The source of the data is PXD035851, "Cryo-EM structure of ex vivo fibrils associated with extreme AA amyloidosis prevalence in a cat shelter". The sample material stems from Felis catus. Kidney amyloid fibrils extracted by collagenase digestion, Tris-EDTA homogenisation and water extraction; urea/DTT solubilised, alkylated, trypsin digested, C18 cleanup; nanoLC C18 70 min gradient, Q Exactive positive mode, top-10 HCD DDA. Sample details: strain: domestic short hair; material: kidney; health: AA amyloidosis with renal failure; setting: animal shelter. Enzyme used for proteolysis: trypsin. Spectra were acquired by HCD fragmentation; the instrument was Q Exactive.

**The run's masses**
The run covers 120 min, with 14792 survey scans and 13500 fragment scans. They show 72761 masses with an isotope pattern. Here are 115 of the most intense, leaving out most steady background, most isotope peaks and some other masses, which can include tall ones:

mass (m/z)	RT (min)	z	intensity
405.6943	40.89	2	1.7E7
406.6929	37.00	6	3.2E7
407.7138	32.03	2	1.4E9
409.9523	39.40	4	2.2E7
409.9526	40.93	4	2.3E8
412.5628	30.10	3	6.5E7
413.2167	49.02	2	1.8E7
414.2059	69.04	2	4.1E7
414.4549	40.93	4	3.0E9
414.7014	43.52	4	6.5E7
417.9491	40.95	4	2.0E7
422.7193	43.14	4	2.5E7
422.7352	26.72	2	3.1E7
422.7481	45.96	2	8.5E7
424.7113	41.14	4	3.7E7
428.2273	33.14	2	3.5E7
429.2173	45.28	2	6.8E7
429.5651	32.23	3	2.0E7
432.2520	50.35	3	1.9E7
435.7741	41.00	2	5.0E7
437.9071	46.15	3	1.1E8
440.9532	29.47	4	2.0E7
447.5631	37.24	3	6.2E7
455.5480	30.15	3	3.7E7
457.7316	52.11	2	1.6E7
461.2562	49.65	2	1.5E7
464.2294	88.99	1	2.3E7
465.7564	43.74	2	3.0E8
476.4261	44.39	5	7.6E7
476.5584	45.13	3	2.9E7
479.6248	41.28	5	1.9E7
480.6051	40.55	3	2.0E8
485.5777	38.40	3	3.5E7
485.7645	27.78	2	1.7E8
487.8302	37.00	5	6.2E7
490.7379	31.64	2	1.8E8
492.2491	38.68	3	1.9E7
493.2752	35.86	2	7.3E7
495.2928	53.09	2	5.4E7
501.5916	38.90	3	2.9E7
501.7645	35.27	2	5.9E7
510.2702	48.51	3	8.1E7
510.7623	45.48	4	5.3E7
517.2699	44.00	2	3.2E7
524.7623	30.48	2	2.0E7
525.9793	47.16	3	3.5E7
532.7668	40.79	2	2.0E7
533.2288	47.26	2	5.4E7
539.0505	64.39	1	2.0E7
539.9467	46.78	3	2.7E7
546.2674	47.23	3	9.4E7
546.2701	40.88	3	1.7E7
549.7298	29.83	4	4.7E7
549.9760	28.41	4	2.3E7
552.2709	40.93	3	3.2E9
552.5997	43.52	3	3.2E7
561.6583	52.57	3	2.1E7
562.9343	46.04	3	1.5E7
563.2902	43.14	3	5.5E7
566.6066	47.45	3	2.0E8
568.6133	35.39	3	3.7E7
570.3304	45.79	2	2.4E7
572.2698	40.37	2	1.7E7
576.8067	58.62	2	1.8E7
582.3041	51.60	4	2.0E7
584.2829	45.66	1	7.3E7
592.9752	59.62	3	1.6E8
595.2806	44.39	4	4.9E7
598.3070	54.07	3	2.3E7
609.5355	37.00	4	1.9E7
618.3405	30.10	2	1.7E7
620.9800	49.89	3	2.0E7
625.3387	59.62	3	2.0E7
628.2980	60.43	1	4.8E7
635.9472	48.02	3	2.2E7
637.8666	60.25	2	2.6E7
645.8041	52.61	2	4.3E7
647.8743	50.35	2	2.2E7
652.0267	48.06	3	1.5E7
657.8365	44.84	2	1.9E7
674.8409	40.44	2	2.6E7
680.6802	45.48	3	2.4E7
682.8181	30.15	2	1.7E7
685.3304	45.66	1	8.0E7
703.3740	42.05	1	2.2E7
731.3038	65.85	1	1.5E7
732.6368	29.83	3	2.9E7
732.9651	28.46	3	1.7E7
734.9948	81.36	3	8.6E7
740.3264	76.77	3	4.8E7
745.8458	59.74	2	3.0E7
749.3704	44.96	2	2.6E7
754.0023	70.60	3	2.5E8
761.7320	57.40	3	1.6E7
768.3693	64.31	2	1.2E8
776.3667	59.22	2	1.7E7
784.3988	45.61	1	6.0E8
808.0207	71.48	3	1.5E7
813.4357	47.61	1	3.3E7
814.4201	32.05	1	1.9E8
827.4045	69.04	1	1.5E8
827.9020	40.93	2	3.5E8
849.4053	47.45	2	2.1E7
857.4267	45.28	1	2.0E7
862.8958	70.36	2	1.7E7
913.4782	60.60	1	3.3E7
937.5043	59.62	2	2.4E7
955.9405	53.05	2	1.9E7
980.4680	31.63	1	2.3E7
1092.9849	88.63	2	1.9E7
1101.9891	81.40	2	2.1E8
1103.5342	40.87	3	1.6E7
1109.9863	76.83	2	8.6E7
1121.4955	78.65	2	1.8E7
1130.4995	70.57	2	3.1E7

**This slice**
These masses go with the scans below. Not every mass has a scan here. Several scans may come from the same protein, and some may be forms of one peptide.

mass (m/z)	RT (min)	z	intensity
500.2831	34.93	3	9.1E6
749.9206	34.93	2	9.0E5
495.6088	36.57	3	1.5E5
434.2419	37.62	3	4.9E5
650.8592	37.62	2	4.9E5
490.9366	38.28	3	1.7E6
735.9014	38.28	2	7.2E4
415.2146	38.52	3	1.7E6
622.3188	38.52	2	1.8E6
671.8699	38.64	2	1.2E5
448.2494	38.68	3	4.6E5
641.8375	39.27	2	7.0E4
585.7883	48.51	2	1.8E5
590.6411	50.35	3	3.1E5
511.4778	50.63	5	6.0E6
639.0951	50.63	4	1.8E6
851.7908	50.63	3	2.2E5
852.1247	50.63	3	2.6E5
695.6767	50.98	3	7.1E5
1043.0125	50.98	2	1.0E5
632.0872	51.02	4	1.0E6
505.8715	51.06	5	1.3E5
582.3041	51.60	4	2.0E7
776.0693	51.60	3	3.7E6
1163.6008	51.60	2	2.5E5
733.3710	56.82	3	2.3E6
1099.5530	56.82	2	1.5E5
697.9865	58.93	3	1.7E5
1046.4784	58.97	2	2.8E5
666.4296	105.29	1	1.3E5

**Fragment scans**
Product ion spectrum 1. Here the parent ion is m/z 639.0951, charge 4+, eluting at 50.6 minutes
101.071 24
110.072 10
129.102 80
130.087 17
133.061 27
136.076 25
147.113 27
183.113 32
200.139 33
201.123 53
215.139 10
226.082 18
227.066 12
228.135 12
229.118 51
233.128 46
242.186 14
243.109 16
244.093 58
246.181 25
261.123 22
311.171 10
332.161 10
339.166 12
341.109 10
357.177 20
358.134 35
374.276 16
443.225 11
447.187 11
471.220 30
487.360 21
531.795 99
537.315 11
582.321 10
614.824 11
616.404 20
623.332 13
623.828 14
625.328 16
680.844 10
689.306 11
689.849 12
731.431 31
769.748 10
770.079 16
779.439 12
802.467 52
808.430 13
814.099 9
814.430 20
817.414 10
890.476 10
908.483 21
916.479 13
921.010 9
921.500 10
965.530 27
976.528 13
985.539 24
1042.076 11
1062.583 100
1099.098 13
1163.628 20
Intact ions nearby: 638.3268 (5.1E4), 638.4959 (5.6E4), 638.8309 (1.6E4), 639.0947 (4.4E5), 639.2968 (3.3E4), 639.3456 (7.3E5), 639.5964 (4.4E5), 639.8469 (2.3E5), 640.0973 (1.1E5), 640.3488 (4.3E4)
Leading candidate: IDQNIEELKGHLTPYADELKVK
Certainty: 99%
Competing matches: none in contention
From: Apolipoprotein A-IV (APOA4, M3W955)
Peak assignments: 101.071 is imm Q | 110.072 is imm H | 129.102 is y1-H2O | 130.087 is y1-NH3 | 136.076 is imm Y | 147.113 is y1 | 200.139 is internal NI-CO | 201.123 is a2 | 215.139 is internal LT | 228.135 is internal NI | 229.118 is b2 | 233.128 is internal PY-CO | 242.186 is internal LK | 243.109 is internal QN | 244.093 is internal DQ | 246.181 is y2 | 261.123 is internal PY | 332.161 is internal PYA | 339.166 is b3-H2O | 357.177 is b3 | 358.134 is internal DQN | 374.276 is y3 | 443.225 is a4 | 447.187 is internal PYAD | 471.220 is b4 | 487.360 is y4 | 531.795 is y9^2 | 582.321 is y10^2 | 616.404 is y5 | 731.431 is y6 | 802.467 is y7 | 814.099 is y21^3 | 814.430 is y21^3 13C | 921.010 is y16^2 | 965.530 is y8 | 976.528 is y17-H2O^2 | 985.539 is y17^2 | 1042.076 is y18^2 | 1062.583 is y9 | 1099.098 is y19^2 | 1163.628 is y10

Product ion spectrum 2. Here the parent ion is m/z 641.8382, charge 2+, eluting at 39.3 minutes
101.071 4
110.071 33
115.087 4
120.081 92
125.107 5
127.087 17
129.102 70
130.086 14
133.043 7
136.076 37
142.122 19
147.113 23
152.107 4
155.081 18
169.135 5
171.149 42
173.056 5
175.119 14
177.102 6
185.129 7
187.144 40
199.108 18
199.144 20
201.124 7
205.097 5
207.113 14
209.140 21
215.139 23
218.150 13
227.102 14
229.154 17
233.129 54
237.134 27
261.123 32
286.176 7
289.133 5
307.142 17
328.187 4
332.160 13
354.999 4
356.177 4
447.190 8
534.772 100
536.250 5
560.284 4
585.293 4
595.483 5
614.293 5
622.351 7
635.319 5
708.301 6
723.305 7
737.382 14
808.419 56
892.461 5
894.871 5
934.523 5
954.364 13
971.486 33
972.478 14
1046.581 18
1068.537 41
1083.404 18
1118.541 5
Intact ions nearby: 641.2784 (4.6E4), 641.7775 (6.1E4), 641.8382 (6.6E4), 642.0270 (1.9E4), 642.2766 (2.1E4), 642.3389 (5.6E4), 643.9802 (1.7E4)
Leading candidate: LTPYADEFKAK
Certainty: 99%
Competing matches: none in contention
From: Apolipoprotein A-IV (APOA4, M3W955)
Peak assignments: 120.081 is imm F | 129.102 is y1-H2O | 130.086 is y1-NH3 | 136.076 is imm Y | 147.113 is y1 | 187.144 is a2 | 199.108 is internal TP | 201.124 is y2-NH3 | 215.139 is b2 | 218.150 is y2 | 233.129 is internal PY-CO | 261.123 is internal PY | 332.160 is internal PYA | 447.190 is internal PYAD | 534.772 is y9^2 | 585.293 is y10^2 | 622.351 is y5 | 737.382 is y6 | 808.419 is y7 | 971.486 is y8 | 1068.537 is y9 | 1118.541 is b10-H2O

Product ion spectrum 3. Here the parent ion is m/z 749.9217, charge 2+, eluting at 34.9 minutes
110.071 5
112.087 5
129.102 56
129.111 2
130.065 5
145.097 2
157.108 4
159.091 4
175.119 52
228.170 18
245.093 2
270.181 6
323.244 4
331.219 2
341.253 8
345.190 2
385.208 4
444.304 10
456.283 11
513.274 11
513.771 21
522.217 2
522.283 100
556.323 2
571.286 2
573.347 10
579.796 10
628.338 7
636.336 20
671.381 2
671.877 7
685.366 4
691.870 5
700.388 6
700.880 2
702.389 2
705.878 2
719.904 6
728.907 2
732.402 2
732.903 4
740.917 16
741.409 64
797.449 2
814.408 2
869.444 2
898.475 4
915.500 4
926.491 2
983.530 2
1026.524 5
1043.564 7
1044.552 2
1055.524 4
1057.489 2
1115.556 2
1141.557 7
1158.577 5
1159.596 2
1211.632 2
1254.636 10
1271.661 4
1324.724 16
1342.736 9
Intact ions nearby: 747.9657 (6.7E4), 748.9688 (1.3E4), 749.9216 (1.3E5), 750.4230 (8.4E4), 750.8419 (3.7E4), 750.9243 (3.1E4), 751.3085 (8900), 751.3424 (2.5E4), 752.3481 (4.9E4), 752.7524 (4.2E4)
Leading candidate: VKIDQNVEELRR
Certainty: 99%
Competing matches: none in contention
From: Apolipoprotein A-IV (APOA4, M3W955)
Peak assignments: 112.087 is imm R-NH3 | 157.108 is y1-H2O | 175.119 is y1 | 228.170 is b2 | 323.244 is b3-H2O | 331.219 is y2 | 341.253 is b3 | 444.304 is y3 | 456.283 is b4 | 513.274 is y8-H2O^2 | 513.771 is y8-NH3^2 | 522.283 is y8^2 | 556.323 is y4-NH3 | 571.286 is y9-NH3^2 | 573.347 is y4 | 579.796 is y9^2 | 636.336 is y10^2 | 685.366 is y5-NH3 | 691.870 is y11-NH3^2 | 700.388 is y11^2 | 702.389 is y5 | 740.917 is p-H2O^2 | 741.409 is p-NH3^2 | 797.449 is b7 | 898.475 is y7-NH3 | 915.500 is y7 | 926.491 is b8 | 1026.524 is y8-NH3 | 1043.564 is y8 | 1055.524 is b9 | 1141.557 is y9-NH3 | 1158.577 is y9 | 1254.636 is y10-NH3 | 1271.661 is y10 | 1324.724 is b11

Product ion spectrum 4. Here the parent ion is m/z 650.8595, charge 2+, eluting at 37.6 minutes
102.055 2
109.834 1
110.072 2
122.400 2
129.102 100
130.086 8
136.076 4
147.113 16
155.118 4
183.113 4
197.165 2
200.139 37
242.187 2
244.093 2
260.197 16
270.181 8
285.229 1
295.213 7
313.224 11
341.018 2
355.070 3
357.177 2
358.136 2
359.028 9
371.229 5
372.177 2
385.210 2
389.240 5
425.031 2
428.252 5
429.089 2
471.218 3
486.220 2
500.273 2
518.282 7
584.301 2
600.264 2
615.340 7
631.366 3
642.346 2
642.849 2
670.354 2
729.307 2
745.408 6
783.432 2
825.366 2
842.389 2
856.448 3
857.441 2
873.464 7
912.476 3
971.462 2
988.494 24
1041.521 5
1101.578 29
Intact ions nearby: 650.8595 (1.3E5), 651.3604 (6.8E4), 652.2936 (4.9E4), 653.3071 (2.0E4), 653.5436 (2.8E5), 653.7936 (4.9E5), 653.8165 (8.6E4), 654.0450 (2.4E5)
Leading candidate: AKIDQNIEELK
Certainty: 99%
Competing matches: none in contention
From: Apolipoprotein A-IV (APOA4, M3W955)
Peak assignments: 102.055 is imm E | 129.102 is y1-H2O | 130.086 is y1-NH3 | 147.113 is y1 | 183.113 is b2-NH3 | 200.139 is b2 | 242.187 is y2-H2O | 244.093 is internal DQ | 260.197 is y2 | 285.229 is a3 | 295.213 is b3-H2O | 313.224 is b3 | 357.177 is internal IDQ | 358.136 is internal DQN | 371.229 is y3-H2O | 372.177 is internal IEE | 389.240 is y3 | 428.252 is b4 | 471.218 is internal IDQN | 486.220 is internal NIEE | 500.273 is y4-H2O | 518.282 is y4 | 615.340 is y10^2 | 631.366 is y5 | 642.346 is p-NH3^2 | 642.849 is p-NH3^2 13C | 670.354 is b6 | 745.408 is y6 | 783.432 is b7 | 856.448 is y7-NH3 | 873.464 is y7 | 912.476 is b8 | 971.462 is y8-NH3 | 988.494 is y8 | 1041.521 is b9 | 1101.578 is y9

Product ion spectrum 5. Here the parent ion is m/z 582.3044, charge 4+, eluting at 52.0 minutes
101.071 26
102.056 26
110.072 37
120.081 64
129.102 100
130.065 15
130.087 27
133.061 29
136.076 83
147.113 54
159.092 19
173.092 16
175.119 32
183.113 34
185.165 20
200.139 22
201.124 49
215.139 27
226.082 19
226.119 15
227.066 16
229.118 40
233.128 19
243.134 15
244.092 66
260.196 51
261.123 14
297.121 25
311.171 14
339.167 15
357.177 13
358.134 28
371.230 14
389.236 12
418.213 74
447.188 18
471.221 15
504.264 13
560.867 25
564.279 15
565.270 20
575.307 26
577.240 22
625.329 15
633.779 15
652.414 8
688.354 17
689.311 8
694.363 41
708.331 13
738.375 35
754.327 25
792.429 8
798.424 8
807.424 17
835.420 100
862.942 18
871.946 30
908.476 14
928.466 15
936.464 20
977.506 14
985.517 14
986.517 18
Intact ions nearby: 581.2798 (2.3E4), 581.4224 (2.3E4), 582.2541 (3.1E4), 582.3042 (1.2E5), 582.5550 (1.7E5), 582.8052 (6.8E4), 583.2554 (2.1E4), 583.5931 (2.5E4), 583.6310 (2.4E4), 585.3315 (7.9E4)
Compared with scan 1, this peptide measures about 227.16 Da lighter. The peaks in common include that scan's b2, b3, b4 and y1. Moved by the same mass: scan 1's y4 to 260.196 (y2 here), y5 to 389.236 (y3 here), y6 to 504.264 (y4 here), y7 to 575.307 (y5 here), y8 to 738.375 (y6 here).
Leading candidate: IDQNIEELKGHLTPYADELK
Certainty: 99%
Competing matches: none in contention
From: Apolipoprotein A-IV (APOA4, M3W955)
Peak assignments: 101.071 is imm Q | 102.056 is imm E | 110.072 is imm H | 129.102 is y1-H2O | 130.087 is y1-NH3 | 136.076 is imm Y | 147.113 is y1 | 201.124 is a2 | 215.139 is internal LT | 229.118 is b2 | 233.128 is internal PY-CO | 243.134 is internal IE | 244.092 is internal DQ | 260.196 is y2 | 261.123 is internal PY | 339.167 is b3-H2O | 357.177 is b3 | 358.134 is internal DQN | 371.230 is y3-H2O | 389.236 is y3 | 418.213 is y7^2 | 447.188 is internal PYAD | 471.221 is b4 | 504.264 is y4 | 575.307 is y5 | 689.311 is internal PYADEL | 738.375 is y6 | 798.424 is y14-H2O^2 | 807.424 is y14^2 | 835.420 is y7 | 862.942 is y15-H2O^2 | 871.946 is y15^2 | 936.464 is y8 | 985.517 is y17^2

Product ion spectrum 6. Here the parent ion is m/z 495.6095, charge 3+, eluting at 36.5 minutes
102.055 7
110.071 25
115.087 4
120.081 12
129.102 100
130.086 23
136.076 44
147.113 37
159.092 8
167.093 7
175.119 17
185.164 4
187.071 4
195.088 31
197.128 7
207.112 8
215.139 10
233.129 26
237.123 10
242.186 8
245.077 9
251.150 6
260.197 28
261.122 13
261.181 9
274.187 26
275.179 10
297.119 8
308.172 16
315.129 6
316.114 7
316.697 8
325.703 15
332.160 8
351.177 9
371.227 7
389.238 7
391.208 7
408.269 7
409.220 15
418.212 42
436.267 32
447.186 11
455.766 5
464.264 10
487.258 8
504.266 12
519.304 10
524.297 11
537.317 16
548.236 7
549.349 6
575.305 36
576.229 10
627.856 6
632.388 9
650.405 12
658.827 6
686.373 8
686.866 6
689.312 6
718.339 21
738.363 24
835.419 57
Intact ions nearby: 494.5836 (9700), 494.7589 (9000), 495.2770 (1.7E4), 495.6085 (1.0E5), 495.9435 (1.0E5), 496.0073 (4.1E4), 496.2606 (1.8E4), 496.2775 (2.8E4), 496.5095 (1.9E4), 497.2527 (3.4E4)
Against scan 5, this peptide measures about 841.38 Da lighter. The peaks in common include scan 5's y1, y2, y3, y4, y5, y6, y7 and y7^2.
Leading candidate: LKGHLTPYADELK
Certainty: 99%
Competing matches: none in contention
From: Apolipoprotein A-IV (APOA4, M3W955)
Peak assignments: 102.055 is imm E | 110.071 is imm H | 129.102 is y1-H2O | 130.086 is y1-NH3 | 136.076 is imm Y | 147.113 is y1 | 167.093 is internal GH-CO | 187.071 is internal AD | 195.088 is internal GH | 197.128 is internal LT-H2O | 215.139 is internal LT | 233.129 is internal PY-CO | 242.186 is b2 | 245.077 is internal DE | 251.150 is internal HL | 260.197 is y2 | 261.122 is internal PY | 275.179 is b5^2 | 308.172 is internal GHL | 316.114 is internal ADE | 316.697 is b6-H2O^2 | 325.703 is b6^2 | 332.160 is internal PYA | 371.227 is y3-H2O | 389.238 is y3 | 408.269 is a4 | 409.220 is internal GHLT | 418.212 is y7^2 | 436.267 is b4 | 447.186 is internal PYAD | 455.766 is b8^2 | 504.266 is y4 | 549.349 is b5 | 575.305 is y5 | 576.229 is internal PYADE | 632.388 is b6-H2O | 650.405 is b6 | 686.373 is y12^2 | 689.312 is internal PYADEL | 738.363 is y6 | 835.419 is y7

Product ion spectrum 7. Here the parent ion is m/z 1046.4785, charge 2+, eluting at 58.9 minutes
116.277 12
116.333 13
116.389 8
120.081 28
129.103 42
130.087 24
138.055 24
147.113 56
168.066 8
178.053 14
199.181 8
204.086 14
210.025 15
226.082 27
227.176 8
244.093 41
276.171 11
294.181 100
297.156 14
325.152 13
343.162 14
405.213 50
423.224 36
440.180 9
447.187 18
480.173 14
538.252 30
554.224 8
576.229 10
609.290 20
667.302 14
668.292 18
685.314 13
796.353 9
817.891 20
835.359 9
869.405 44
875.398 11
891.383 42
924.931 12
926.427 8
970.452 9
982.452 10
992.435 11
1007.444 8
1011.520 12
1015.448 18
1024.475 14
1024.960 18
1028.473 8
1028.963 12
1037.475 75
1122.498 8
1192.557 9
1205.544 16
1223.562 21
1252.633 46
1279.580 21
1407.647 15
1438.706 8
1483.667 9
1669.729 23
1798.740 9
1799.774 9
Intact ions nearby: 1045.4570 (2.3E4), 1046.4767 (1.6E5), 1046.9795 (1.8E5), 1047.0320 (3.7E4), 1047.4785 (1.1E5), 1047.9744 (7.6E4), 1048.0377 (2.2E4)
Leading candidate: unidentified

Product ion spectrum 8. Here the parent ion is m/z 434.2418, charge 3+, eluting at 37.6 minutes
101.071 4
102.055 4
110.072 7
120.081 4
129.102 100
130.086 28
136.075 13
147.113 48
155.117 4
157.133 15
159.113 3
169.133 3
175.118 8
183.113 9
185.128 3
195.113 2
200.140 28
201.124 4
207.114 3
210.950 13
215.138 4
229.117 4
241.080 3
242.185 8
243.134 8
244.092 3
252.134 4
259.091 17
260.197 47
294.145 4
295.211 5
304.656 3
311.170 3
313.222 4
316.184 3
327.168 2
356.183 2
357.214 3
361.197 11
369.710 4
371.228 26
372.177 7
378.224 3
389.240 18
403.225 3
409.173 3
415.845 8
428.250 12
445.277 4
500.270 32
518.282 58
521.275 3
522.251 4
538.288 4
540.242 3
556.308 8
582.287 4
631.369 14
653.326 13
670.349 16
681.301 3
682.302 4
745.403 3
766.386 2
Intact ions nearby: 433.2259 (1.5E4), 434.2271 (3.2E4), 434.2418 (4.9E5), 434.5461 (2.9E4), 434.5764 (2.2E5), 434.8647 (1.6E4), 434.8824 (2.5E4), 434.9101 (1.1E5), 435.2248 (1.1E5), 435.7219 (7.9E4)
Same neutral mass as scan 4, at another charge and at about the same time. Recurring here: that scan's b4, b6, y1, y2, y3, y4, y5 and y6.
Leading candidate: AKIDQNIEELK
Certainty: 99%
Competing matches: none in contention
From: Apolipoprotein A-IV (APOA4, M3W955)
Peak assignments: 101.071 is imm Q | 102.055 is imm E | 129.102 is y1-H2O | 130.086 is y1-NH3 | 147.113 is y1 | 183.113 is b2-NH3 | 200.140 is b2 | 201.124 is internal ID-CO | 215.138 is internal IE-CO | 229.117 is internal ID | 241.080 is internal EE-H2O | 242.185 is y2-H2O | 243.134 is internal IE | 244.092 is internal DQ | 259.091 is internal EE | 260.197 is y2 | 295.211 is b3-H2O | 313.222 is b3 | 316.184 is y5^2 | 327.168 is b6-NH3^2 | 357.214 is internal KID | 371.228 is y3-H2O | 372.177 is internal IEE | 389.240 is y3 | 428.250 is b4 | 500.270 is y4-H2O | 518.282 is y4 | 556.308 is b5 | 631.369 is y5 | 653.326 is b6-NH3 | 670.349 is b6 | 745.403 is y6

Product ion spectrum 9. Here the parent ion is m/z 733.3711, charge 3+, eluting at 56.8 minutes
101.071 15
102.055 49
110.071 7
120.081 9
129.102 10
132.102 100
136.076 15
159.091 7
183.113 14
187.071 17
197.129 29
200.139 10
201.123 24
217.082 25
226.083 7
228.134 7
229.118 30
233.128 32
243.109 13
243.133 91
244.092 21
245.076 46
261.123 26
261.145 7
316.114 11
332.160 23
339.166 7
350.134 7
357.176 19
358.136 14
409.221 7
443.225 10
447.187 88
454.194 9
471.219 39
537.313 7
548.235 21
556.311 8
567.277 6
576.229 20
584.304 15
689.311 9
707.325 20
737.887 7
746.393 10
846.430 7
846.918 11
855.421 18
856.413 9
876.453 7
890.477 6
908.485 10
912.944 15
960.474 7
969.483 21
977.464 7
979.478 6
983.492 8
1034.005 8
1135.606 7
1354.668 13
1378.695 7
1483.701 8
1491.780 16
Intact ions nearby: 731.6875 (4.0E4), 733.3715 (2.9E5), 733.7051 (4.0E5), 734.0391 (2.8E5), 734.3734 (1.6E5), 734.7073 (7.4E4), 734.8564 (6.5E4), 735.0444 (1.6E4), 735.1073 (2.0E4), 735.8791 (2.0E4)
Compared with scan 5, the neutral mass is about 128.10 Da lighter. The peaks in common include scan 5's b2, b3 and b4. Moved by the same mass: scan 5's y2 to 132.102 (y1 here), y3 to 261.145 (y2 here), y7 to 707.325 (y6 here).
Leading candidate: IDQNIEELKGHLTPYADEL
Certainty: 90%
Competing matches: none in contention
From: Apolipoprotein A-IV (APOA4, M3W955)
Peak assignments: 101.071 is imm Q | 102.055 is imm E | 110.071 is imm H | 132.102 is y1 | 136.076 is imm Y | 187.071 is internal AD | 200.139 is internal NI-CO | 201.123 is a2 | 217.082 is internal DE-CO | 228.134 is internal NI | 229.118 is b2 | 233.128 is internal PY-CO | 243.109 is internal QN | 243.133 is y2-H2O | 244.092 is internal DQ | 245.076 is internal DE | 261.123 is internal PY | 261.145 is y2 | 316.114 is internal ADE | 332.160 is internal PYA | 339.166 is b3-H2O | 350.134 is internal YAD | 357.176 is b3 | 358.136 is internal DQN | 409.221 is internal GHLT | 443.225 is a4 | 447.187 is internal PYAD | 454.194 is b4-NH3 | 471.219 is b4 | 556.311 is a5 | 567.277 is b5-NH3 | 576.229 is internal PYADE | 584.304 is b5 | 689.311 is y6-H2O | 707.325 is y6 | 737.887 is b13-NH3^2 | 746.393 is b13^2 | 876.453 is b15^2 | 960.474 is b17-H2O^2 | 969.483 is b17^2 | 1034.005 is b18^2 | 1491.780 is b13

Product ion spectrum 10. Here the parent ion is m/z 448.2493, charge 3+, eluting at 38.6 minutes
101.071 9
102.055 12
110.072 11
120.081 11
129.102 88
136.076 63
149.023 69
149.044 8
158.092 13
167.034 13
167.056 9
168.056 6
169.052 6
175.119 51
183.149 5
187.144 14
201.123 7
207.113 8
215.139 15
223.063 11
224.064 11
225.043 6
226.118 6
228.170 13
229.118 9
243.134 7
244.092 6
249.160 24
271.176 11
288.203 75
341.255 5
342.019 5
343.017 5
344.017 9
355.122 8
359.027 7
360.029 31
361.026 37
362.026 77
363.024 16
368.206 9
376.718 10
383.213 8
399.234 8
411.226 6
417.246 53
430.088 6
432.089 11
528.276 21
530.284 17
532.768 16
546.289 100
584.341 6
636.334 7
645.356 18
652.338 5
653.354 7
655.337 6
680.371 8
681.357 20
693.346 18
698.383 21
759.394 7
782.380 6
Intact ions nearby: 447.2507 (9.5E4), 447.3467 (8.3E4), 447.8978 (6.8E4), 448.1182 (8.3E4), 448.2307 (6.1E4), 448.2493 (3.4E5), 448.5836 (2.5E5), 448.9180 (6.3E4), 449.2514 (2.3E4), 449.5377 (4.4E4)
Relative to scan 3, this peptide measures about 156.10 Da lighter. Shared peaks include scan 3's b2, b3 and y1. Moved by the same mass: that scan's y3 to 288.203 (y2 here), y4 to 417.246 (y3 here), y5 to 546.289 (y4 here), y7 to 759.394 (y6 here).
Leading candidate: VKIDQNVEELR
Certainty: 98%
Competing matches: none in contention
From: Apolipoprotein A-IV (APOA4, M3W955)
Peak assignments: 101.071 is imm Q | 102.055 is imm E | 158.092 is y1-NH3 | 175.119 is y1 | 228.170 is b2 | 271.176 is y2-NH3 | 288.203 is y2 | 341.255 is b3 | 399.234 is b7^2 | 417.246 is y3 | 528.276 is b9^2 | 546.289 is y4 | 584.341 is b5 | 645.356 is y5 | 680.371 is b6-H2O | 681.357 is b6-NH3 | 698.383 is b6 | 759.394 is y6

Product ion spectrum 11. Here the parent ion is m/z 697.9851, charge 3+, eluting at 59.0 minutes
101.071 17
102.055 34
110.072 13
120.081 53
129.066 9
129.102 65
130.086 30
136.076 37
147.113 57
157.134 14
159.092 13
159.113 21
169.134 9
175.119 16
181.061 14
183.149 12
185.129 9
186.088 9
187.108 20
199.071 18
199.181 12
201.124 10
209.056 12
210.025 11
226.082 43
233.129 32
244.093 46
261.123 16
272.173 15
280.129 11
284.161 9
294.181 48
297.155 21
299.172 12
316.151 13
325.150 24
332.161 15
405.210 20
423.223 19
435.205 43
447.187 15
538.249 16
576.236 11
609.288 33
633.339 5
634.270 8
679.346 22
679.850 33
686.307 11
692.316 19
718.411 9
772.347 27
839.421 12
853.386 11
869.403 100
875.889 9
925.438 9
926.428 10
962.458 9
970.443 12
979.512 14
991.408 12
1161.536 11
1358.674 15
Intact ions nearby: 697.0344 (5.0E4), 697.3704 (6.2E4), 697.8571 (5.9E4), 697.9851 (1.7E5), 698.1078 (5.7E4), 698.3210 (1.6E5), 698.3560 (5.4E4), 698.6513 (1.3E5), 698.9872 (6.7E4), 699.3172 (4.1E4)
Leading candidate: ENVDNLQSSLTPYADEFK and a sodium ion in place of a proton (+21.982 Da), position not fixed by the fragments
Certainty: 90%
Competing matches: none in contention
From: Apolipoprotein A-IV (APOA4, M3W955)
Peak assignments: 101.071 is imm Q | 102.055 is a1 | 120.081 is imm F | 129.102 is y1-H2O | 130.086 is y1-NH3 | 136.076 is imm Y | 147.113 is y1 | 201.124 is internal SL | 226.082 is b2-H2O | 233.129 is internal PY-CO | 244.093 is b2 | 261.123 is internal PY | 294.181 is y2 | 325.150 is b3-H2O | 332.161 is internal PYA | 405.210 is y3-H2O | 423.223 is y3 | 435.205 is y7^2 | 447.187 is internal PYAD | 538.249 is y4 | 609.288 is y5 | 692.316 is p-NH3^3 | 772.347 is y6 | 869.403 is y7 | 970.443 is y8 | 991.408 is b9-H2O

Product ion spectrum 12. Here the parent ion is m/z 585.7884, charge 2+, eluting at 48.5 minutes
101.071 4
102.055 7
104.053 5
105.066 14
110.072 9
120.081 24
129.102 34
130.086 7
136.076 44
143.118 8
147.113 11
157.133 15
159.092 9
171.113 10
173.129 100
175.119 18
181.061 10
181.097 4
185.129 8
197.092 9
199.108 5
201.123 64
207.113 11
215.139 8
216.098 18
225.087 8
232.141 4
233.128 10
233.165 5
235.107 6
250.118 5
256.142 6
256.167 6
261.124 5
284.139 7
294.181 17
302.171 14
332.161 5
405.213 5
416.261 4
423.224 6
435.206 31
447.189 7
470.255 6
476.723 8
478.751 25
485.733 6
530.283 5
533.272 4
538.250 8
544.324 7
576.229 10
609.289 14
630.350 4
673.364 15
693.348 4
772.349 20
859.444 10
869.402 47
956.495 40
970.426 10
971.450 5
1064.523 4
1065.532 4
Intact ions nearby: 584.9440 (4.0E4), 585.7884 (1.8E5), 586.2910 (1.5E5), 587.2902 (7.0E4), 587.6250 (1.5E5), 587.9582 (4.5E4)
Relative to scan 11, this peptide measures about 921.37 Da lighter. Shared peaks include that scan's y1, y2, y3, y4, y5, y6, y7 and y7^2.
Leading candidate: SLTPYADEFK
Certainty: 99%
Competing matches: none in contention
From: Apolipoprotein A-IV (APOA4, M3W955)
Peak assignments: 102.055 is imm E | 120.081 is imm F | 129.102 is y1-H2O | 130.086 is y1-NH3 | 136.076 is imm Y | 147.113 is y1 | 171.113 is internal TP-CO | 173.129 is a2 | 181.097 is internal TP-H2O | 199.108 is internal TP | 201.123 is b2 | 207.113 is internal YA-CO | 215.139 is internal LT | 233.128 is internal PY-CO | 235.107 is internal YA | 261.124 is internal PY | 294.181 is y2 | 302.171 is b3 | 332.161 is internal PYA | 405.213 is y3-H2O | 423.224 is y3 | 435.206 is y7^2 | 447.189 is internal PYAD | 476.723 is y8-H2O^2 | 485.733 is y8^2 | 533.272 is y9-H2O^2 | 538.250 is y4 | 576.229 is internal PYADE | 609.289 is y5 | 772.349 is y6 | 869.402 is y7 | 1065.532 is y9-H2O

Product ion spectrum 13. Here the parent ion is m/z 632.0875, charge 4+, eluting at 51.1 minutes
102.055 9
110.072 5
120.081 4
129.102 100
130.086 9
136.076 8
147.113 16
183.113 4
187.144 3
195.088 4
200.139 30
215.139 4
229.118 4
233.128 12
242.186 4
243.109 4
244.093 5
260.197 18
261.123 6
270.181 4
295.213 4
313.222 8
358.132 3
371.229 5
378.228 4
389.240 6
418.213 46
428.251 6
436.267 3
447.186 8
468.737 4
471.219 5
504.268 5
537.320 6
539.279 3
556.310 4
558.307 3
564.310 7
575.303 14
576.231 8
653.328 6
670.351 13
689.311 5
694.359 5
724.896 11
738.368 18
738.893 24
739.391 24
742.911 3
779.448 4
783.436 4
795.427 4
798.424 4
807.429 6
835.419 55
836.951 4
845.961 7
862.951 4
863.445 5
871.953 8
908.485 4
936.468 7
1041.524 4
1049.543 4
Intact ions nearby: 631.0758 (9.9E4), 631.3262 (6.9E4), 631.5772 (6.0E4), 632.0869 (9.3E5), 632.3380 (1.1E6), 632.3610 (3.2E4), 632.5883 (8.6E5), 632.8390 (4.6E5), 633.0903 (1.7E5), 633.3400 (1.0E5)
Relative to scan 5, the neutral mass is about 199.13 Da heavier. Recurring here: scan 5's y4, y5, y6, y7, y7^2, y8, y14^2 and y15^2. Shifted by that mass: that scan's b2 to 428.251 (b4 here), b3 to 556.310 (b5 here), b4 to 670.351 (b6 here).
Leading candidate: AKIDQNIEELKGHLTPYADELK
Certainty: 99%
Competing matches: none in contention
From: Apolipoprotein A-IV (APOA4, M3W955)
Peak assignments: 102.055 is imm E | 110.072 is imm H | 129.102 is y1-H2O | 130.086 is y1-NH3 | 136.076 is imm Y | 147.113 is y1 | 183.113 is b2-NH3 | 187.144 is internal LT-CO | 195.088 is internal GH | 200.139 is b2 | 215.139 is internal LT | 229.118 is internal ID | 233.128 is internal PY-CO | 242.186 is y2-H2O | 243.109 is internal QN | 244.093 is internal DQ | 260.197 is y2 | 261.123 is internal PY | 295.213 is b3-H2O | 313.222 is b3 | 371.229 is y3-H2O | 389.240 is y3 | 418.213 is y7^2 | 428.251 is b4 | 436.267 is internal LKGH | 447.186 is internal PYAD | 468.737 is y8^2 | 471.219 is internal IDQN | 504.268 is y4 | 539.279 is b5-NH3 | 556.310 is b5 | 564.310 is b15^3 | 575.303 is y5 | 576.231 is internal PYADE | 653.328 is b6-NH3 | 670.351 is b6 | 689.311 is internal PYADEL | 738.368 is y6 | 738.893 is b13^2 | 739.391 is b13^2 13C | 742.911 is y13^2 | 783.436 is b7 | 798.424 is y14-H2O^2 | 807.429 is y14^2 | 835.419 is y7 | 836.951 is b15-H2O^2 | 845.961 is b15^2 | 862.951 is y15-H2O^2 | 863.445 is y15-NH3^2 | 871.953 is y15^2 | 936.468 is y8 | 1041.524 is b9 | 1049.543 is y9

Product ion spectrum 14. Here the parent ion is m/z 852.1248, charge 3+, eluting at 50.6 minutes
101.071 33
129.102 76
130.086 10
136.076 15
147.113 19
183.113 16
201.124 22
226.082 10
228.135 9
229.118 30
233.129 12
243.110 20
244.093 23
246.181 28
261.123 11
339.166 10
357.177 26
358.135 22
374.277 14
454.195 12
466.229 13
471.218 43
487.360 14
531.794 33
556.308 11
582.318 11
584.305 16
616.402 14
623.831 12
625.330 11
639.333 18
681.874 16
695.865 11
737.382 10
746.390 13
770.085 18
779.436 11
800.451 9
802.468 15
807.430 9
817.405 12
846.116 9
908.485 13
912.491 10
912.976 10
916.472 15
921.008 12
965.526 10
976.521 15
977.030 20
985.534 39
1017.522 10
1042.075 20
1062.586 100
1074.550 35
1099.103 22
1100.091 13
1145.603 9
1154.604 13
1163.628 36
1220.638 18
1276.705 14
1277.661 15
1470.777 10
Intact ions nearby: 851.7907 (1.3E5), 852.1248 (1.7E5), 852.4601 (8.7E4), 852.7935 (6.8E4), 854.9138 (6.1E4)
Leading candidate: IDQNIEELKGHLTPYADELKVK selected as M+1
Certainty: 99%
Competing matches: none in contention
From: Apolipoprotein A-IV (APOA4, M3W955)
Peak assignments: 101.071 is imm Q | 129.102 is y1-H2O | 130.086 is y1-NH3 | 136.076 is imm Y | 147.113 is y1 | 201.124 is a2 | 228.135 is internal NI | 229.118 is b2 | 233.129 is internal PY-CO | 243.110 is internal QN | 244.093 is internal DQ | 246.181 is y2 | 261.123 is internal PY | 339.166 is b3-H2O | 357.177 is b3 | 358.135 is internal DQN | 374.277 is y3 | 454.195 is b4-NH3 | 471.218 is b4 | 487.360 is y4 | 531.794 is y9^2 | 556.308 is a5 | 582.318 is y10^2 | 584.305 is b5 | 616.402 is y5 | 639.333 is b11^2 | 695.865 is b12^2 | 737.382 is b13-H2O^2 | 746.390 is b13^2 | 802.468 is y7 | 846.116 is p-NH3^3 | 912.491 is y16-NH3^2 | 921.008 is y16^2 | 965.526 is y8 | 976.521 is y17-H2O^2 | 977.030 is y17-NH3^2 | 985.534 is y17^2 | 1042.075 is y18^2 | 1062.586 is y9 | 1099.103 is y19^2 | 1154.604 is b20^2 | 1163.628 is y10 | 1220.638 is y21^2 | 1276.705 is y11 | 1277.661 is b11 | 1470.777 is y13

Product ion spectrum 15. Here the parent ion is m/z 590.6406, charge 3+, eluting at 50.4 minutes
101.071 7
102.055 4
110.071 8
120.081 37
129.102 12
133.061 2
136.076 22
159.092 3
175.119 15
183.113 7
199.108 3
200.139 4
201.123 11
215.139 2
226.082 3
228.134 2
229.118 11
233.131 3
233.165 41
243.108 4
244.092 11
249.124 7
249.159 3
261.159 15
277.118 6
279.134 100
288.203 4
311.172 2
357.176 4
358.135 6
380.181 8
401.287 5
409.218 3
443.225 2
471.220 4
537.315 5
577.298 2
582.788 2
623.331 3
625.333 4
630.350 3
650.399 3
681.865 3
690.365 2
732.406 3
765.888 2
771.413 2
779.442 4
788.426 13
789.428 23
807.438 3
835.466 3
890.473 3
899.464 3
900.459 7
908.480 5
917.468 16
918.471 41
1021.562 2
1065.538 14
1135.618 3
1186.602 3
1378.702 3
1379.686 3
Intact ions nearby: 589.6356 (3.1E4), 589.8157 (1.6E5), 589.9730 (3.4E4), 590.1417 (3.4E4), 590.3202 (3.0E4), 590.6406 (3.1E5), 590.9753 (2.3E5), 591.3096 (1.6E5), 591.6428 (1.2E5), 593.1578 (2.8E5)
Against scan 9, the neutral mass is about 428.19 Da lighter. Recurring here: scan 9's b2, b3 and b4. Shifted by that mass: that scan's y6 to 279.134 (y2 here).
Leading candidate: IDQNIEELKGHLTPY
Certainty: 75%
Competing matches: none in contention
From: Apolipoprotein A-IV (APOA4, M3W955), if the peptide is right
Peak assignments: 101.071 is imm Q | 102.055 is imm E | 110.071 is imm H | 136.076 is imm Y | 201.123 is a2 | 229.118 is b2 | 279.134 is y2 | 357.176 is b3 | 358.135 is internal DQN | 380.181 is y3 | 409.218 is internal GHLT | 443.225 is a4 | 471.220 is b4 | 1186.602 is y10

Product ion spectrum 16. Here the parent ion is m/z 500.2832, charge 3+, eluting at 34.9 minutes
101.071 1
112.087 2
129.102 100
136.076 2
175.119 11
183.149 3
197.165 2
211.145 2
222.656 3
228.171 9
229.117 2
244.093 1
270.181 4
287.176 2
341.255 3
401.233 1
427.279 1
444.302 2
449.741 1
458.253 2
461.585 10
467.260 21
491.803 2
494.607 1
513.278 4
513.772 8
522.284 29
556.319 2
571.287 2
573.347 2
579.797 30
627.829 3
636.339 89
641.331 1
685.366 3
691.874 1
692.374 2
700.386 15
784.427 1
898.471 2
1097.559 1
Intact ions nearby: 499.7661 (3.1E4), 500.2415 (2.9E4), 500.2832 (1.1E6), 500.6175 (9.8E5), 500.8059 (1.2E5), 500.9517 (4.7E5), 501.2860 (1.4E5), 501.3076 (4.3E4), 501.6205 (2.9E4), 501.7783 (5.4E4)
Same neutral mass as scan 3, at another charge and at about the same time. Shared peaks include scan 3's b3, y1, y3, y4, y8^2, y9^2, y10^2 and y11^2.
Leading candidate: VKIDQNVEELRR
Certainty: 99%
Competing matches: none in contention
From: Apolipoprotein A-IV (APOA4, M3W955)
Peak assignments: 101.071 is imm Q | 112.087 is imm R-NH3 | 175.119 is y1 | 211.145 is b2-NH3 | 222.656 is y3^2 | 228.171 is b2 | 229.117 is internal ID | 244.093 is internal DQ | 287.176 is y4^2 | 341.255 is b3 | 401.233 is y6^2 | 427.279 is y3-NH3 | 444.302 is y3 | 449.741 is y7-NH3^2 | 458.253 is y7^2 | 467.260 is y11^3 | 494.607 is p-NH3^3 | 513.278 is y8-H2O^2 | 513.772 is y8-NH3^2 | 522.284 is y8^2 | 556.319 is y4-NH3 | 571.287 is y9-NH3^2 | 573.347 is y4 | 579.797 is y9^2 | 627.829 is y10-NH3^2 | 636.339 is y10^2 | 685.366 is y5-NH3 | 691.874 is y11-NH3^2 | 692.374 is y11-NH3^2 13C | 700.386 is y11^2 | 784.427 is y6-NH3 | 898.471 is y7-NH3

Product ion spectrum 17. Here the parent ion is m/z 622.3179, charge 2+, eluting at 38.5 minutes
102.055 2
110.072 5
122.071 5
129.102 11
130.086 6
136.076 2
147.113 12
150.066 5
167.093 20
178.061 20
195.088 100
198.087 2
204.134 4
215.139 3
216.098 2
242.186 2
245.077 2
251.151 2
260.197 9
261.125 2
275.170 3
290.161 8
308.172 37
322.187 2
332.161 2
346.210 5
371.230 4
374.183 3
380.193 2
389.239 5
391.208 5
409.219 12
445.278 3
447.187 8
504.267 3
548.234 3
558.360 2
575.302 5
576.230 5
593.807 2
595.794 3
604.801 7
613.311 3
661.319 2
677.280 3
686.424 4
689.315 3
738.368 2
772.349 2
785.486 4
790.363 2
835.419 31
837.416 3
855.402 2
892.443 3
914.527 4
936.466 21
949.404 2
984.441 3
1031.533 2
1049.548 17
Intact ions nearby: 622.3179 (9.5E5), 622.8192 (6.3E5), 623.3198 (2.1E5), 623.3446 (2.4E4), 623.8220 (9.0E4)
Relative to scan 6, this peptide measures about 241.19 Da lighter. Recurring here: that scan's y1, y2, y3, y4, y5, y6 and y7. Shifted by that mass: that scan's b4 to 195.088 (b2 here), b5 to 308.172 (b3 here), b6 to 409.219 (b4 here).
Leading candidate: GHLTPYADELK
Certainty: 99%
Competing matches: none in contention
From: Apolipoprotein A-IV (APOA4, M3W955)
Peak assignments: 102.055 is imm E | 110.072 is imm H | 129.102 is y1-H2O | 130.086 is y1-NH3 | 136.076 is imm Y | 147.113 is y1 | 167.093 is a2 | 195.088 is b2 | 215.139 is internal LT | 242.186 is y2-H2O | 245.077 is internal DE | 251.151 is internal HL | 260.197 is y2 | 261.125 is internal PY | 290.161 is b3-H2O | 308.172 is b3 | 332.161 is internal PYA | 371.230 is y3-H2O | 389.239 is y3 | 391.208 is b4-H2O | 409.219 is b4 | 447.187 is internal PYAD | 504.267 is y4 | 575.302 is y5 | 576.230 is internal PYADE | 593.807 is y10^2 | 613.311 is p-H2O^2 | 689.315 is internal PYADEL | 738.368 is y6 | 835.419 is y7 | 855.402 is b8 | 936.466 is y8 | 984.441 is b9 | 1031.533 is y9-H2O | 1049.548 is y9
Another precursor seems to contribute: GGSQEVQLVAAGK/2 at m/z 622.34, with 204.134 is y2 | 275.170 is y3 | 346.210 is y4 | 445.278 is y5 | 558.360 is y6 | 686.424 is y7 | 785.486 is y8 | 914.527 is y9

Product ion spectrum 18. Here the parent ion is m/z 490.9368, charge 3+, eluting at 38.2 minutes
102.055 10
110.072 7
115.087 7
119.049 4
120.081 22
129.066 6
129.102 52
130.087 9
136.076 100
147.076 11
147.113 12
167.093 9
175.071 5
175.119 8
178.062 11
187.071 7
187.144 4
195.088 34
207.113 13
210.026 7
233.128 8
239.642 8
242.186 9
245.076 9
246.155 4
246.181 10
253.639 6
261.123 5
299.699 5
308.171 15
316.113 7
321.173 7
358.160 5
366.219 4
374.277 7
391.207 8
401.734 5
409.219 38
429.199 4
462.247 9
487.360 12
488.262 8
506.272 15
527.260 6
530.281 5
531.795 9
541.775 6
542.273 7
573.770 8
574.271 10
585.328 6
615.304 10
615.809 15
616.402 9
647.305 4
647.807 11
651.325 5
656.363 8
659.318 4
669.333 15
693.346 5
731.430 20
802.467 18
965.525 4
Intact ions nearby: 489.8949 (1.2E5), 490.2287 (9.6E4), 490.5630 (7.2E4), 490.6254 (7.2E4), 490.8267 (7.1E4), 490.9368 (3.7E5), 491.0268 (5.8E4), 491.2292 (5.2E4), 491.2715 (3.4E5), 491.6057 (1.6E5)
Against scan 17, the neutral mass is about 227.17 Da heavier. Shared peaks include scan 17's b2, b3, b4 and y1. Moved by the same mass: that scan's y2 to 487.360 (y4 here), y3 to 616.402 (y5 here), y4 to 731.430 (y6 here), y5 to 802.467 (y7 here), y6 to 965.525 (y8 here).
Leading candidate: GHLTPYADELKVK
Certainty: 99%
Competing matches: none in contention
From: Apolipoprotein A-IV (APOA4, M3W955)
Peak assignments: 102.055 is imm E | 110.072 is imm H | 129.102 is y1-H2O | 130.087 is y1-NH3 | 136.076 is imm Y | 147.113 is y1 | 167.093 is a2 | 187.071 is internal AD | 195.088 is b2 | 233.128 is internal PY-CO | 242.186 is internal LK | 245.076 is internal DE | 246.181 is y2 | 253.639 is b5^2 | 261.123 is internal PY | 299.699 is y5-H2O^2 | 308.171 is b3 | 316.113 is internal ADE | 358.160 is internal DEL | 366.219 is y6^2 | 374.277 is y3 | 391.207 is b4-H2O | 401.734 is y7^2 | 409.219 is b4 | 429.199 is internal ADEL | 487.360 is y4 | 488.262 is b5-H2O | 506.272 is b5 | 531.795 is y9^2 | 616.402 is y5 | 651.325 is b6-H2O | 669.333 is b6 | 731.430 is y6 | 802.467 is y7 | 965.525 is y8

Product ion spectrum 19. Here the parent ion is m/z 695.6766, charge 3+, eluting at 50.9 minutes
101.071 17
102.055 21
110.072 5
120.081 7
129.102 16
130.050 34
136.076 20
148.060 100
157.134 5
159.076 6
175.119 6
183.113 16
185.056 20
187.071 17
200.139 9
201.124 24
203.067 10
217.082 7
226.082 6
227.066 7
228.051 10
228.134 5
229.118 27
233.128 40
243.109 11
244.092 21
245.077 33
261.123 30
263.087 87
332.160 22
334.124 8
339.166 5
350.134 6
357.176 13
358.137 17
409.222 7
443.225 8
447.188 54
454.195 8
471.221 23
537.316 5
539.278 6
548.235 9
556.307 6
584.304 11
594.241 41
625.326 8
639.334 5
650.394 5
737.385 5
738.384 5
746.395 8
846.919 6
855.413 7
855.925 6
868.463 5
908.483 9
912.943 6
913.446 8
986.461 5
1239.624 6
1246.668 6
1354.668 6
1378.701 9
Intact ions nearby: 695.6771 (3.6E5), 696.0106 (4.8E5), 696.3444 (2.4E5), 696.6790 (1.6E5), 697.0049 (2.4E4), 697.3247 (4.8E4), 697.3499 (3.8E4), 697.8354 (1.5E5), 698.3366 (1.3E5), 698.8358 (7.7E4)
Against scan 9, this peptide measures about 113.08 Da lighter. The peaks in common include scan 9's b2, b3, b4, b5 and b13^2. Moved by the same mass: scan 9's y2 to 148.060 (y1 here), y6 to 594.241 (y5 here).
Leading candidate: IDQNIEELKGHLTPYADE
Certainty: 99%
Competing matches: none in contention
From: Apolipoprotein A-IV (APOA4, M3W955)
Peak assignments: 101.071 is imm Q | 102.055 is imm E | 110.072 is imm H | 130.050 is y1-H2O | 136.076 is imm Y | 148.060 is y1 | 159.076 is internal AD-CO | 187.071 is internal AD | 200.139 is internal NI-CO | 201.124 is a2 | 228.134 is internal NI | 229.118 is b2 | 233.128 is internal PY-CO | 243.109 is internal QN | 244.092 is internal DQ | 245.077 is y2-H2O | 261.123 is internal PY | 263.087 is y2 | 332.160 is internal PYA | 334.124 is y3 | 339.166 is b3-H2O | 350.134 is internal YAD | 357.176 is b3 | 358.137 is internal DQN | 409.222 is internal GHLT | 443.225 is a4 | 447.188 is internal PYAD | 454.195 is b4-NH3 | 471.221 is b4 | 556.307 is a5 | 584.304 is b5 | 594.241 is y5 | 639.334 is b11^2 | 737.385 is b13-H2O^2 | 746.395 is b13^2 | 855.925 is y15-H2O^2 | 986.461 is y17^2 | 1354.668 is y12-H2O

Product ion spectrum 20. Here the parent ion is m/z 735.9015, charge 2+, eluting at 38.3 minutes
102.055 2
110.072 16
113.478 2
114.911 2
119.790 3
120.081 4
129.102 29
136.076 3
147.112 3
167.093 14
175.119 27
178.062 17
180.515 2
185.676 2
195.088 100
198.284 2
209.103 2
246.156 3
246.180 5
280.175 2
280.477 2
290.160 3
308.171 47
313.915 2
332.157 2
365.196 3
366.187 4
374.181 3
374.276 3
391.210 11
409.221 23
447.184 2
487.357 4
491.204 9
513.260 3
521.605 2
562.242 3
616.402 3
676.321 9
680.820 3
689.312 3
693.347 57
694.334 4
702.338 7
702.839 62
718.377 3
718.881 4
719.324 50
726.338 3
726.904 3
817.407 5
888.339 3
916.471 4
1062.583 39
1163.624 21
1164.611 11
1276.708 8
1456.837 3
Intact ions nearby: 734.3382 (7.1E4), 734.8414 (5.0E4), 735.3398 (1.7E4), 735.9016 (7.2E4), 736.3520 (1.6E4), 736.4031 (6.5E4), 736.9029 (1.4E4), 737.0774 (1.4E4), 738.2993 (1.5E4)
The same neutral mass as scan 18, at another charge and at about the same time. The peaks in common include scan 18's b2, b3, b4, y1, y2, y3, y4 and y5.
Leading candidate: GHLTPYADELKVK
Certainty: 99%
Competing matches: none in contention
From: Apolipoprotein A-IV (APOA4, M3W955)
Peak assignments: 102.055 is imm E | 110.072 is imm H | 129.102 is y1-H2O | 136.076 is imm Y | 147.112 is y1 | 167.093 is a2 | 195.088 is b2 | 246.180 is y2 | 280.175 is a3 | 290.160 is b3-H2O | 308.171 is b3 | 374.276 is y3 | 391.210 is b4-H2O | 409.221 is b4 | 447.184 is internal PYAD | 487.357 is y4 | 616.402 is y5 | 689.312 is internal PYADEL | 726.904 is p-H2O^2 | 1062.583 is y9 | 1163.624 is y10 | 1276.708 is y11

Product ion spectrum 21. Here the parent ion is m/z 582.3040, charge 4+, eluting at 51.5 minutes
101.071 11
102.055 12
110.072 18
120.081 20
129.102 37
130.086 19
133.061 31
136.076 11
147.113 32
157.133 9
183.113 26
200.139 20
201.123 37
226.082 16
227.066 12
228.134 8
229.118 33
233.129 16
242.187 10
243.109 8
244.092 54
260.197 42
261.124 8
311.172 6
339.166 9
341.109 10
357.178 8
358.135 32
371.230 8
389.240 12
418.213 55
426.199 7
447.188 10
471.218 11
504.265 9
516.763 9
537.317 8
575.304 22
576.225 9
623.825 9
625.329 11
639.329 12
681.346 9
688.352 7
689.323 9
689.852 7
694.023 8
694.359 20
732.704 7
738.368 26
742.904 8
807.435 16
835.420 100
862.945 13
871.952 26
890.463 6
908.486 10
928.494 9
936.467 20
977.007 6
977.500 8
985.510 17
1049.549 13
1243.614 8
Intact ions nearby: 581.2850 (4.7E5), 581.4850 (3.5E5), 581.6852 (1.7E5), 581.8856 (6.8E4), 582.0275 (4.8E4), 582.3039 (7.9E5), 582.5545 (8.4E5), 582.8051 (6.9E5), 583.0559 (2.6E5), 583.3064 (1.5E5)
Same precursor as scan 5. Recurring here: that scan's y5, y6, y7, y7^2, y8, y14^2, y15^2 and y17^2.
Leading candidate: IDQNIEELKGHLTPYADELK
Certainty: 99%
Competing matches: none in contention
From: Apolipoprotein A-IV (APOA4, M3W955)
Peak assignments: 101.071 is imm Q | 102.055 is imm E | 110.072 is imm H | 129.102 is y1-H2O | 130.086 is y1-NH3 | 136.076 is imm Y | 147.113 is y1 | 200.139 is internal NI-CO | 201.123 is a2 | 228.134 is internal NI | 229.118 is b2 | 233.129 is internal PY-CO | 242.187 is y2-H2O | 243.109 is internal QN | 244.092 is internal DQ | 260.197 is y2 | 261.124 is internal PY | 339.166 is b3-H2O | 357.178 is b3 | 358.135 is internal DQN | 371.230 is y3-H2O | 389.240 is y3 | 418.213 is y7^2 | 447.188 is internal PYAD | 471.218 is b4 | 504.265 is y4 | 516.763 is y9-NH3^2 | 575.304 is y5 | 639.329 is b11^2 | 738.368 is y6 | 742.904 is y13^2 | 807.435 is y14^2 | 835.420 is y7 | 862.945 is y15-H2O^2 | 871.952 is y15^2 | 928.494 is y16^2 | 936.467 is y8 | 977.007 is y17-NH3^2 | 985.510 is y17^2 | 1049.549 is y9

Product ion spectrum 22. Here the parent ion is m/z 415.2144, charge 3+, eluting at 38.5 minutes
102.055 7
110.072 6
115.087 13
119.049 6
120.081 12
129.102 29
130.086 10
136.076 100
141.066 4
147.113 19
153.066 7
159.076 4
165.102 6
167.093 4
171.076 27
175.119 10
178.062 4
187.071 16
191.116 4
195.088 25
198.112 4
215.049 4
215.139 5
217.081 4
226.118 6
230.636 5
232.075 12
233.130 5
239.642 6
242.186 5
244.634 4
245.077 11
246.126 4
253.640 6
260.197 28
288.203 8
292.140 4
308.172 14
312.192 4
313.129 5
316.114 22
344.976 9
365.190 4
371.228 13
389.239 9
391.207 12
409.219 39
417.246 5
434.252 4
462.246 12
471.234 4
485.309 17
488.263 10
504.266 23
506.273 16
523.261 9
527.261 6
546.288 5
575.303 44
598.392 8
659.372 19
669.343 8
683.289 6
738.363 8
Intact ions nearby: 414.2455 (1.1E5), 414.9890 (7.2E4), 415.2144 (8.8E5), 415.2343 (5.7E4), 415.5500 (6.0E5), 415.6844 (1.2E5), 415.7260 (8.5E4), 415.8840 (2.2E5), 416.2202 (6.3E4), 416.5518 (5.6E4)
The same neutral mass as scan 17, at another charge and at about the same time. The peaks in common include that scan's b3, b4, y1, y2, y3, y4, y5 and y6.
Leading candidate: GHLTPYADELK
Certainty: 99%
Competing matches: none in contention
From: Apolipoprotein A-IV (APOA4, M3W955)
Peak assignments: 102.055 is imm E | 110.072 is imm H | 129.102 is y1-H2O | 130.086 is y1-NH3 | 136.076 is imm Y | 147.113 is y1 | 159.076 is internal AD-CO | 167.093 is a2 | 187.071 is internal AD | 195.088 is b2 | 215.139 is internal LT | 217.081 is internal DE-CO | 242.186 is y2-H2O | 244.634 is b5-H2O^2 | 245.077 is internal DE | 253.640 is b5^2 | 260.197 is y2 | 308.172 is b3 | 312.192 is internal LTP | 316.114 is internal ADE | 371.228 is y3-H2O | 389.239 is y3 | 391.207 is b4-H2O | 409.219 is b4 | 488.263 is b5-H2O | 504.266 is y4 | 506.273 is b5 | 575.303 is y5 | 738.363 is y6

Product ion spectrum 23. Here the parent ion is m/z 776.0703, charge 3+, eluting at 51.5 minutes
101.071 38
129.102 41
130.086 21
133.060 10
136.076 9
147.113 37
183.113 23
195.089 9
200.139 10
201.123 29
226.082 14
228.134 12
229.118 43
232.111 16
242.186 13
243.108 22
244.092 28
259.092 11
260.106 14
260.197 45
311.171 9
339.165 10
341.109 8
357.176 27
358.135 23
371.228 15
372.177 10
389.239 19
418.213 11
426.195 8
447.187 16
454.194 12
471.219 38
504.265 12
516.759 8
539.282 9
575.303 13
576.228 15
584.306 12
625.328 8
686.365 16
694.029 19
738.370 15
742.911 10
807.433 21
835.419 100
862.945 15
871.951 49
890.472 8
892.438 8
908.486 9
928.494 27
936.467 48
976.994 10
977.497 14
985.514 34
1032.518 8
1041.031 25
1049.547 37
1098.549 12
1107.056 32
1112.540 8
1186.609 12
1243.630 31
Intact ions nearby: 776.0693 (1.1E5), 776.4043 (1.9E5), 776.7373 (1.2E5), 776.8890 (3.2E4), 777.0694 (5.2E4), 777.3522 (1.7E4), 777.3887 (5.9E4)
The same neutral mass as scan 5, in a different charge state. The peaks in common include scan 5's y5, y6, y7, y7^2, y8, y14^2, y15^2 and y17^2.
Leading candidate: IDQNIEELKGHLTPYADELK
Certainty: 99%
Competing matches: none in contention
From: Apolipoprotein A-IV (APOA4, M3W955)
Peak assignments: 101.071 is imm Q | 129.102 is y1-H2O | 130.086 is y1-NH3 | 136.076 is imm Y | 147.113 is y1 | 195.089 is internal GH | 200.139 is internal NI-CO | 201.123 is a2 | 228.134 is internal NI | 229.118 is b2 | 242.186 is y2-H2O | 243.108 is internal QN | 244.092 is internal DQ | 259.092 is internal EE | 260.197 is y2 | 339.165 is b3-H2O | 357.176 is b3 | 358.135 is internal DQN | 371.228 is y3-H2O | 372.177 is internal IEE | 389.239 is y3 | 418.213 is y7^2 | 447.187 is internal PYAD | 454.194 is b4-NH3 | 471.219 is b4 | 504.265 is y4 | 575.303 is y5 | 576.228 is internal PYADE | 584.306 is b5 | 686.365 is y12^2 | 738.370 is y6 | 742.911 is y13^2 | 807.433 is y14^2 | 835.419 is y7 | 862.945 is y15-H2O^2 | 871.951 is y15^2 | 928.494 is y16^2 | 936.467 is y8 | 976.994 is y17-NH3^2 | 977.497 is y17-NH3^2 13C | 985.514 is y17^2 | 1032.518 is y9-NH3 | 1041.031 is y18-NH3^2 | 1049.547 is y9 | 1098.549 is y19-NH3^2 | 1107.056 is y19^2 | 1186.609 is y10 | 1243.630 is y11

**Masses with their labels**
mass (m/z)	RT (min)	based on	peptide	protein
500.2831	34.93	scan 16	VKIDQNVEELRR	APOA4
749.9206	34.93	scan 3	VKIDQNVEELRR	APOA4
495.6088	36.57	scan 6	LKGHLTPYADELK	APOA4
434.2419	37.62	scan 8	AKIDQNIEELK	APOA4
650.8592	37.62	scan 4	AKIDQNIEELK	APOA4
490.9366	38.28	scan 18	GHLTPYADELKVK	APOA4
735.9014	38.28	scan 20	GHLTPYADELKVK	APOA4
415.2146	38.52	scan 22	GHLTPYADELK	APOA4
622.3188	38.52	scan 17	GHLTPYADELK	APOA4
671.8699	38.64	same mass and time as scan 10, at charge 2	VKIDQNVEELR	APOA4
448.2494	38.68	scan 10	VKIDQNVEELR	APOA4
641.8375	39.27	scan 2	LTPYADEFKAK	APOA4
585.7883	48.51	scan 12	SLTPYADEFK	APOA4
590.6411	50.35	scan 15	IDQNIEELKGHLTPY (uncertain)	APOA4, if the peptide is right
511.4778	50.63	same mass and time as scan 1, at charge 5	IDQNIEELKGHLTPYADELKVK	APOA4
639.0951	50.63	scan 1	IDQNIEELKGHLTPYADELKVK	APOA4
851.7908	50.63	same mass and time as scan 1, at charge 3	IDQNIEELKGHLTPYADELKVK	APOA4
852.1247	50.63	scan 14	IDQNIEELKGHLTPYADELKVK selected as M+1	APOA4
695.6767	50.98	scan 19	IDQNIEELKGHLTPYADE	APOA4
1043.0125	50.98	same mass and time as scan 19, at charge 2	IDQNIEELKGHLTPYADE	APOA4
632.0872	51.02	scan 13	AKIDQNIEELKGHLTPYADELK	APOA4
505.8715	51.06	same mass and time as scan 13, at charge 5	AKIDQNIEELKGHLTPYADELK	APOA4
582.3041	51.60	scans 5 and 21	IDQNIEELKGHLTPYADELK	APOA4
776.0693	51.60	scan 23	IDQNIEELKGHLTPYADELK	APOA4
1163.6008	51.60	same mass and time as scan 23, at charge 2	IDQNIEELKGHLTPYADELK	APOA4
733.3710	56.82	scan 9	IDQNIEELKGHLTPYADEL	APOA4
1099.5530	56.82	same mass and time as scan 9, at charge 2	IDQNIEELKGHLTPYADEL	APOA4
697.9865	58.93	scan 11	ENVDNLQSSLTPYADEFK and a sodium ion in place of a proton (+21.982 Da), position not fixed by the fragments	APOA4
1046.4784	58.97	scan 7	unknown	-
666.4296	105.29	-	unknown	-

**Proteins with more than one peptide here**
- Scans 1, 2, 3, 4, 5, 6, 8, 9, 10, 11, 12, 13, 14, 16, 17, 18, 19, 20, 21, 22 and 23: 14 peptides of Apolipoprotein A-IV (APOA4, M3W955). These scans cover residues 170-221 of its 382 residues. Scan 15 may belong here too.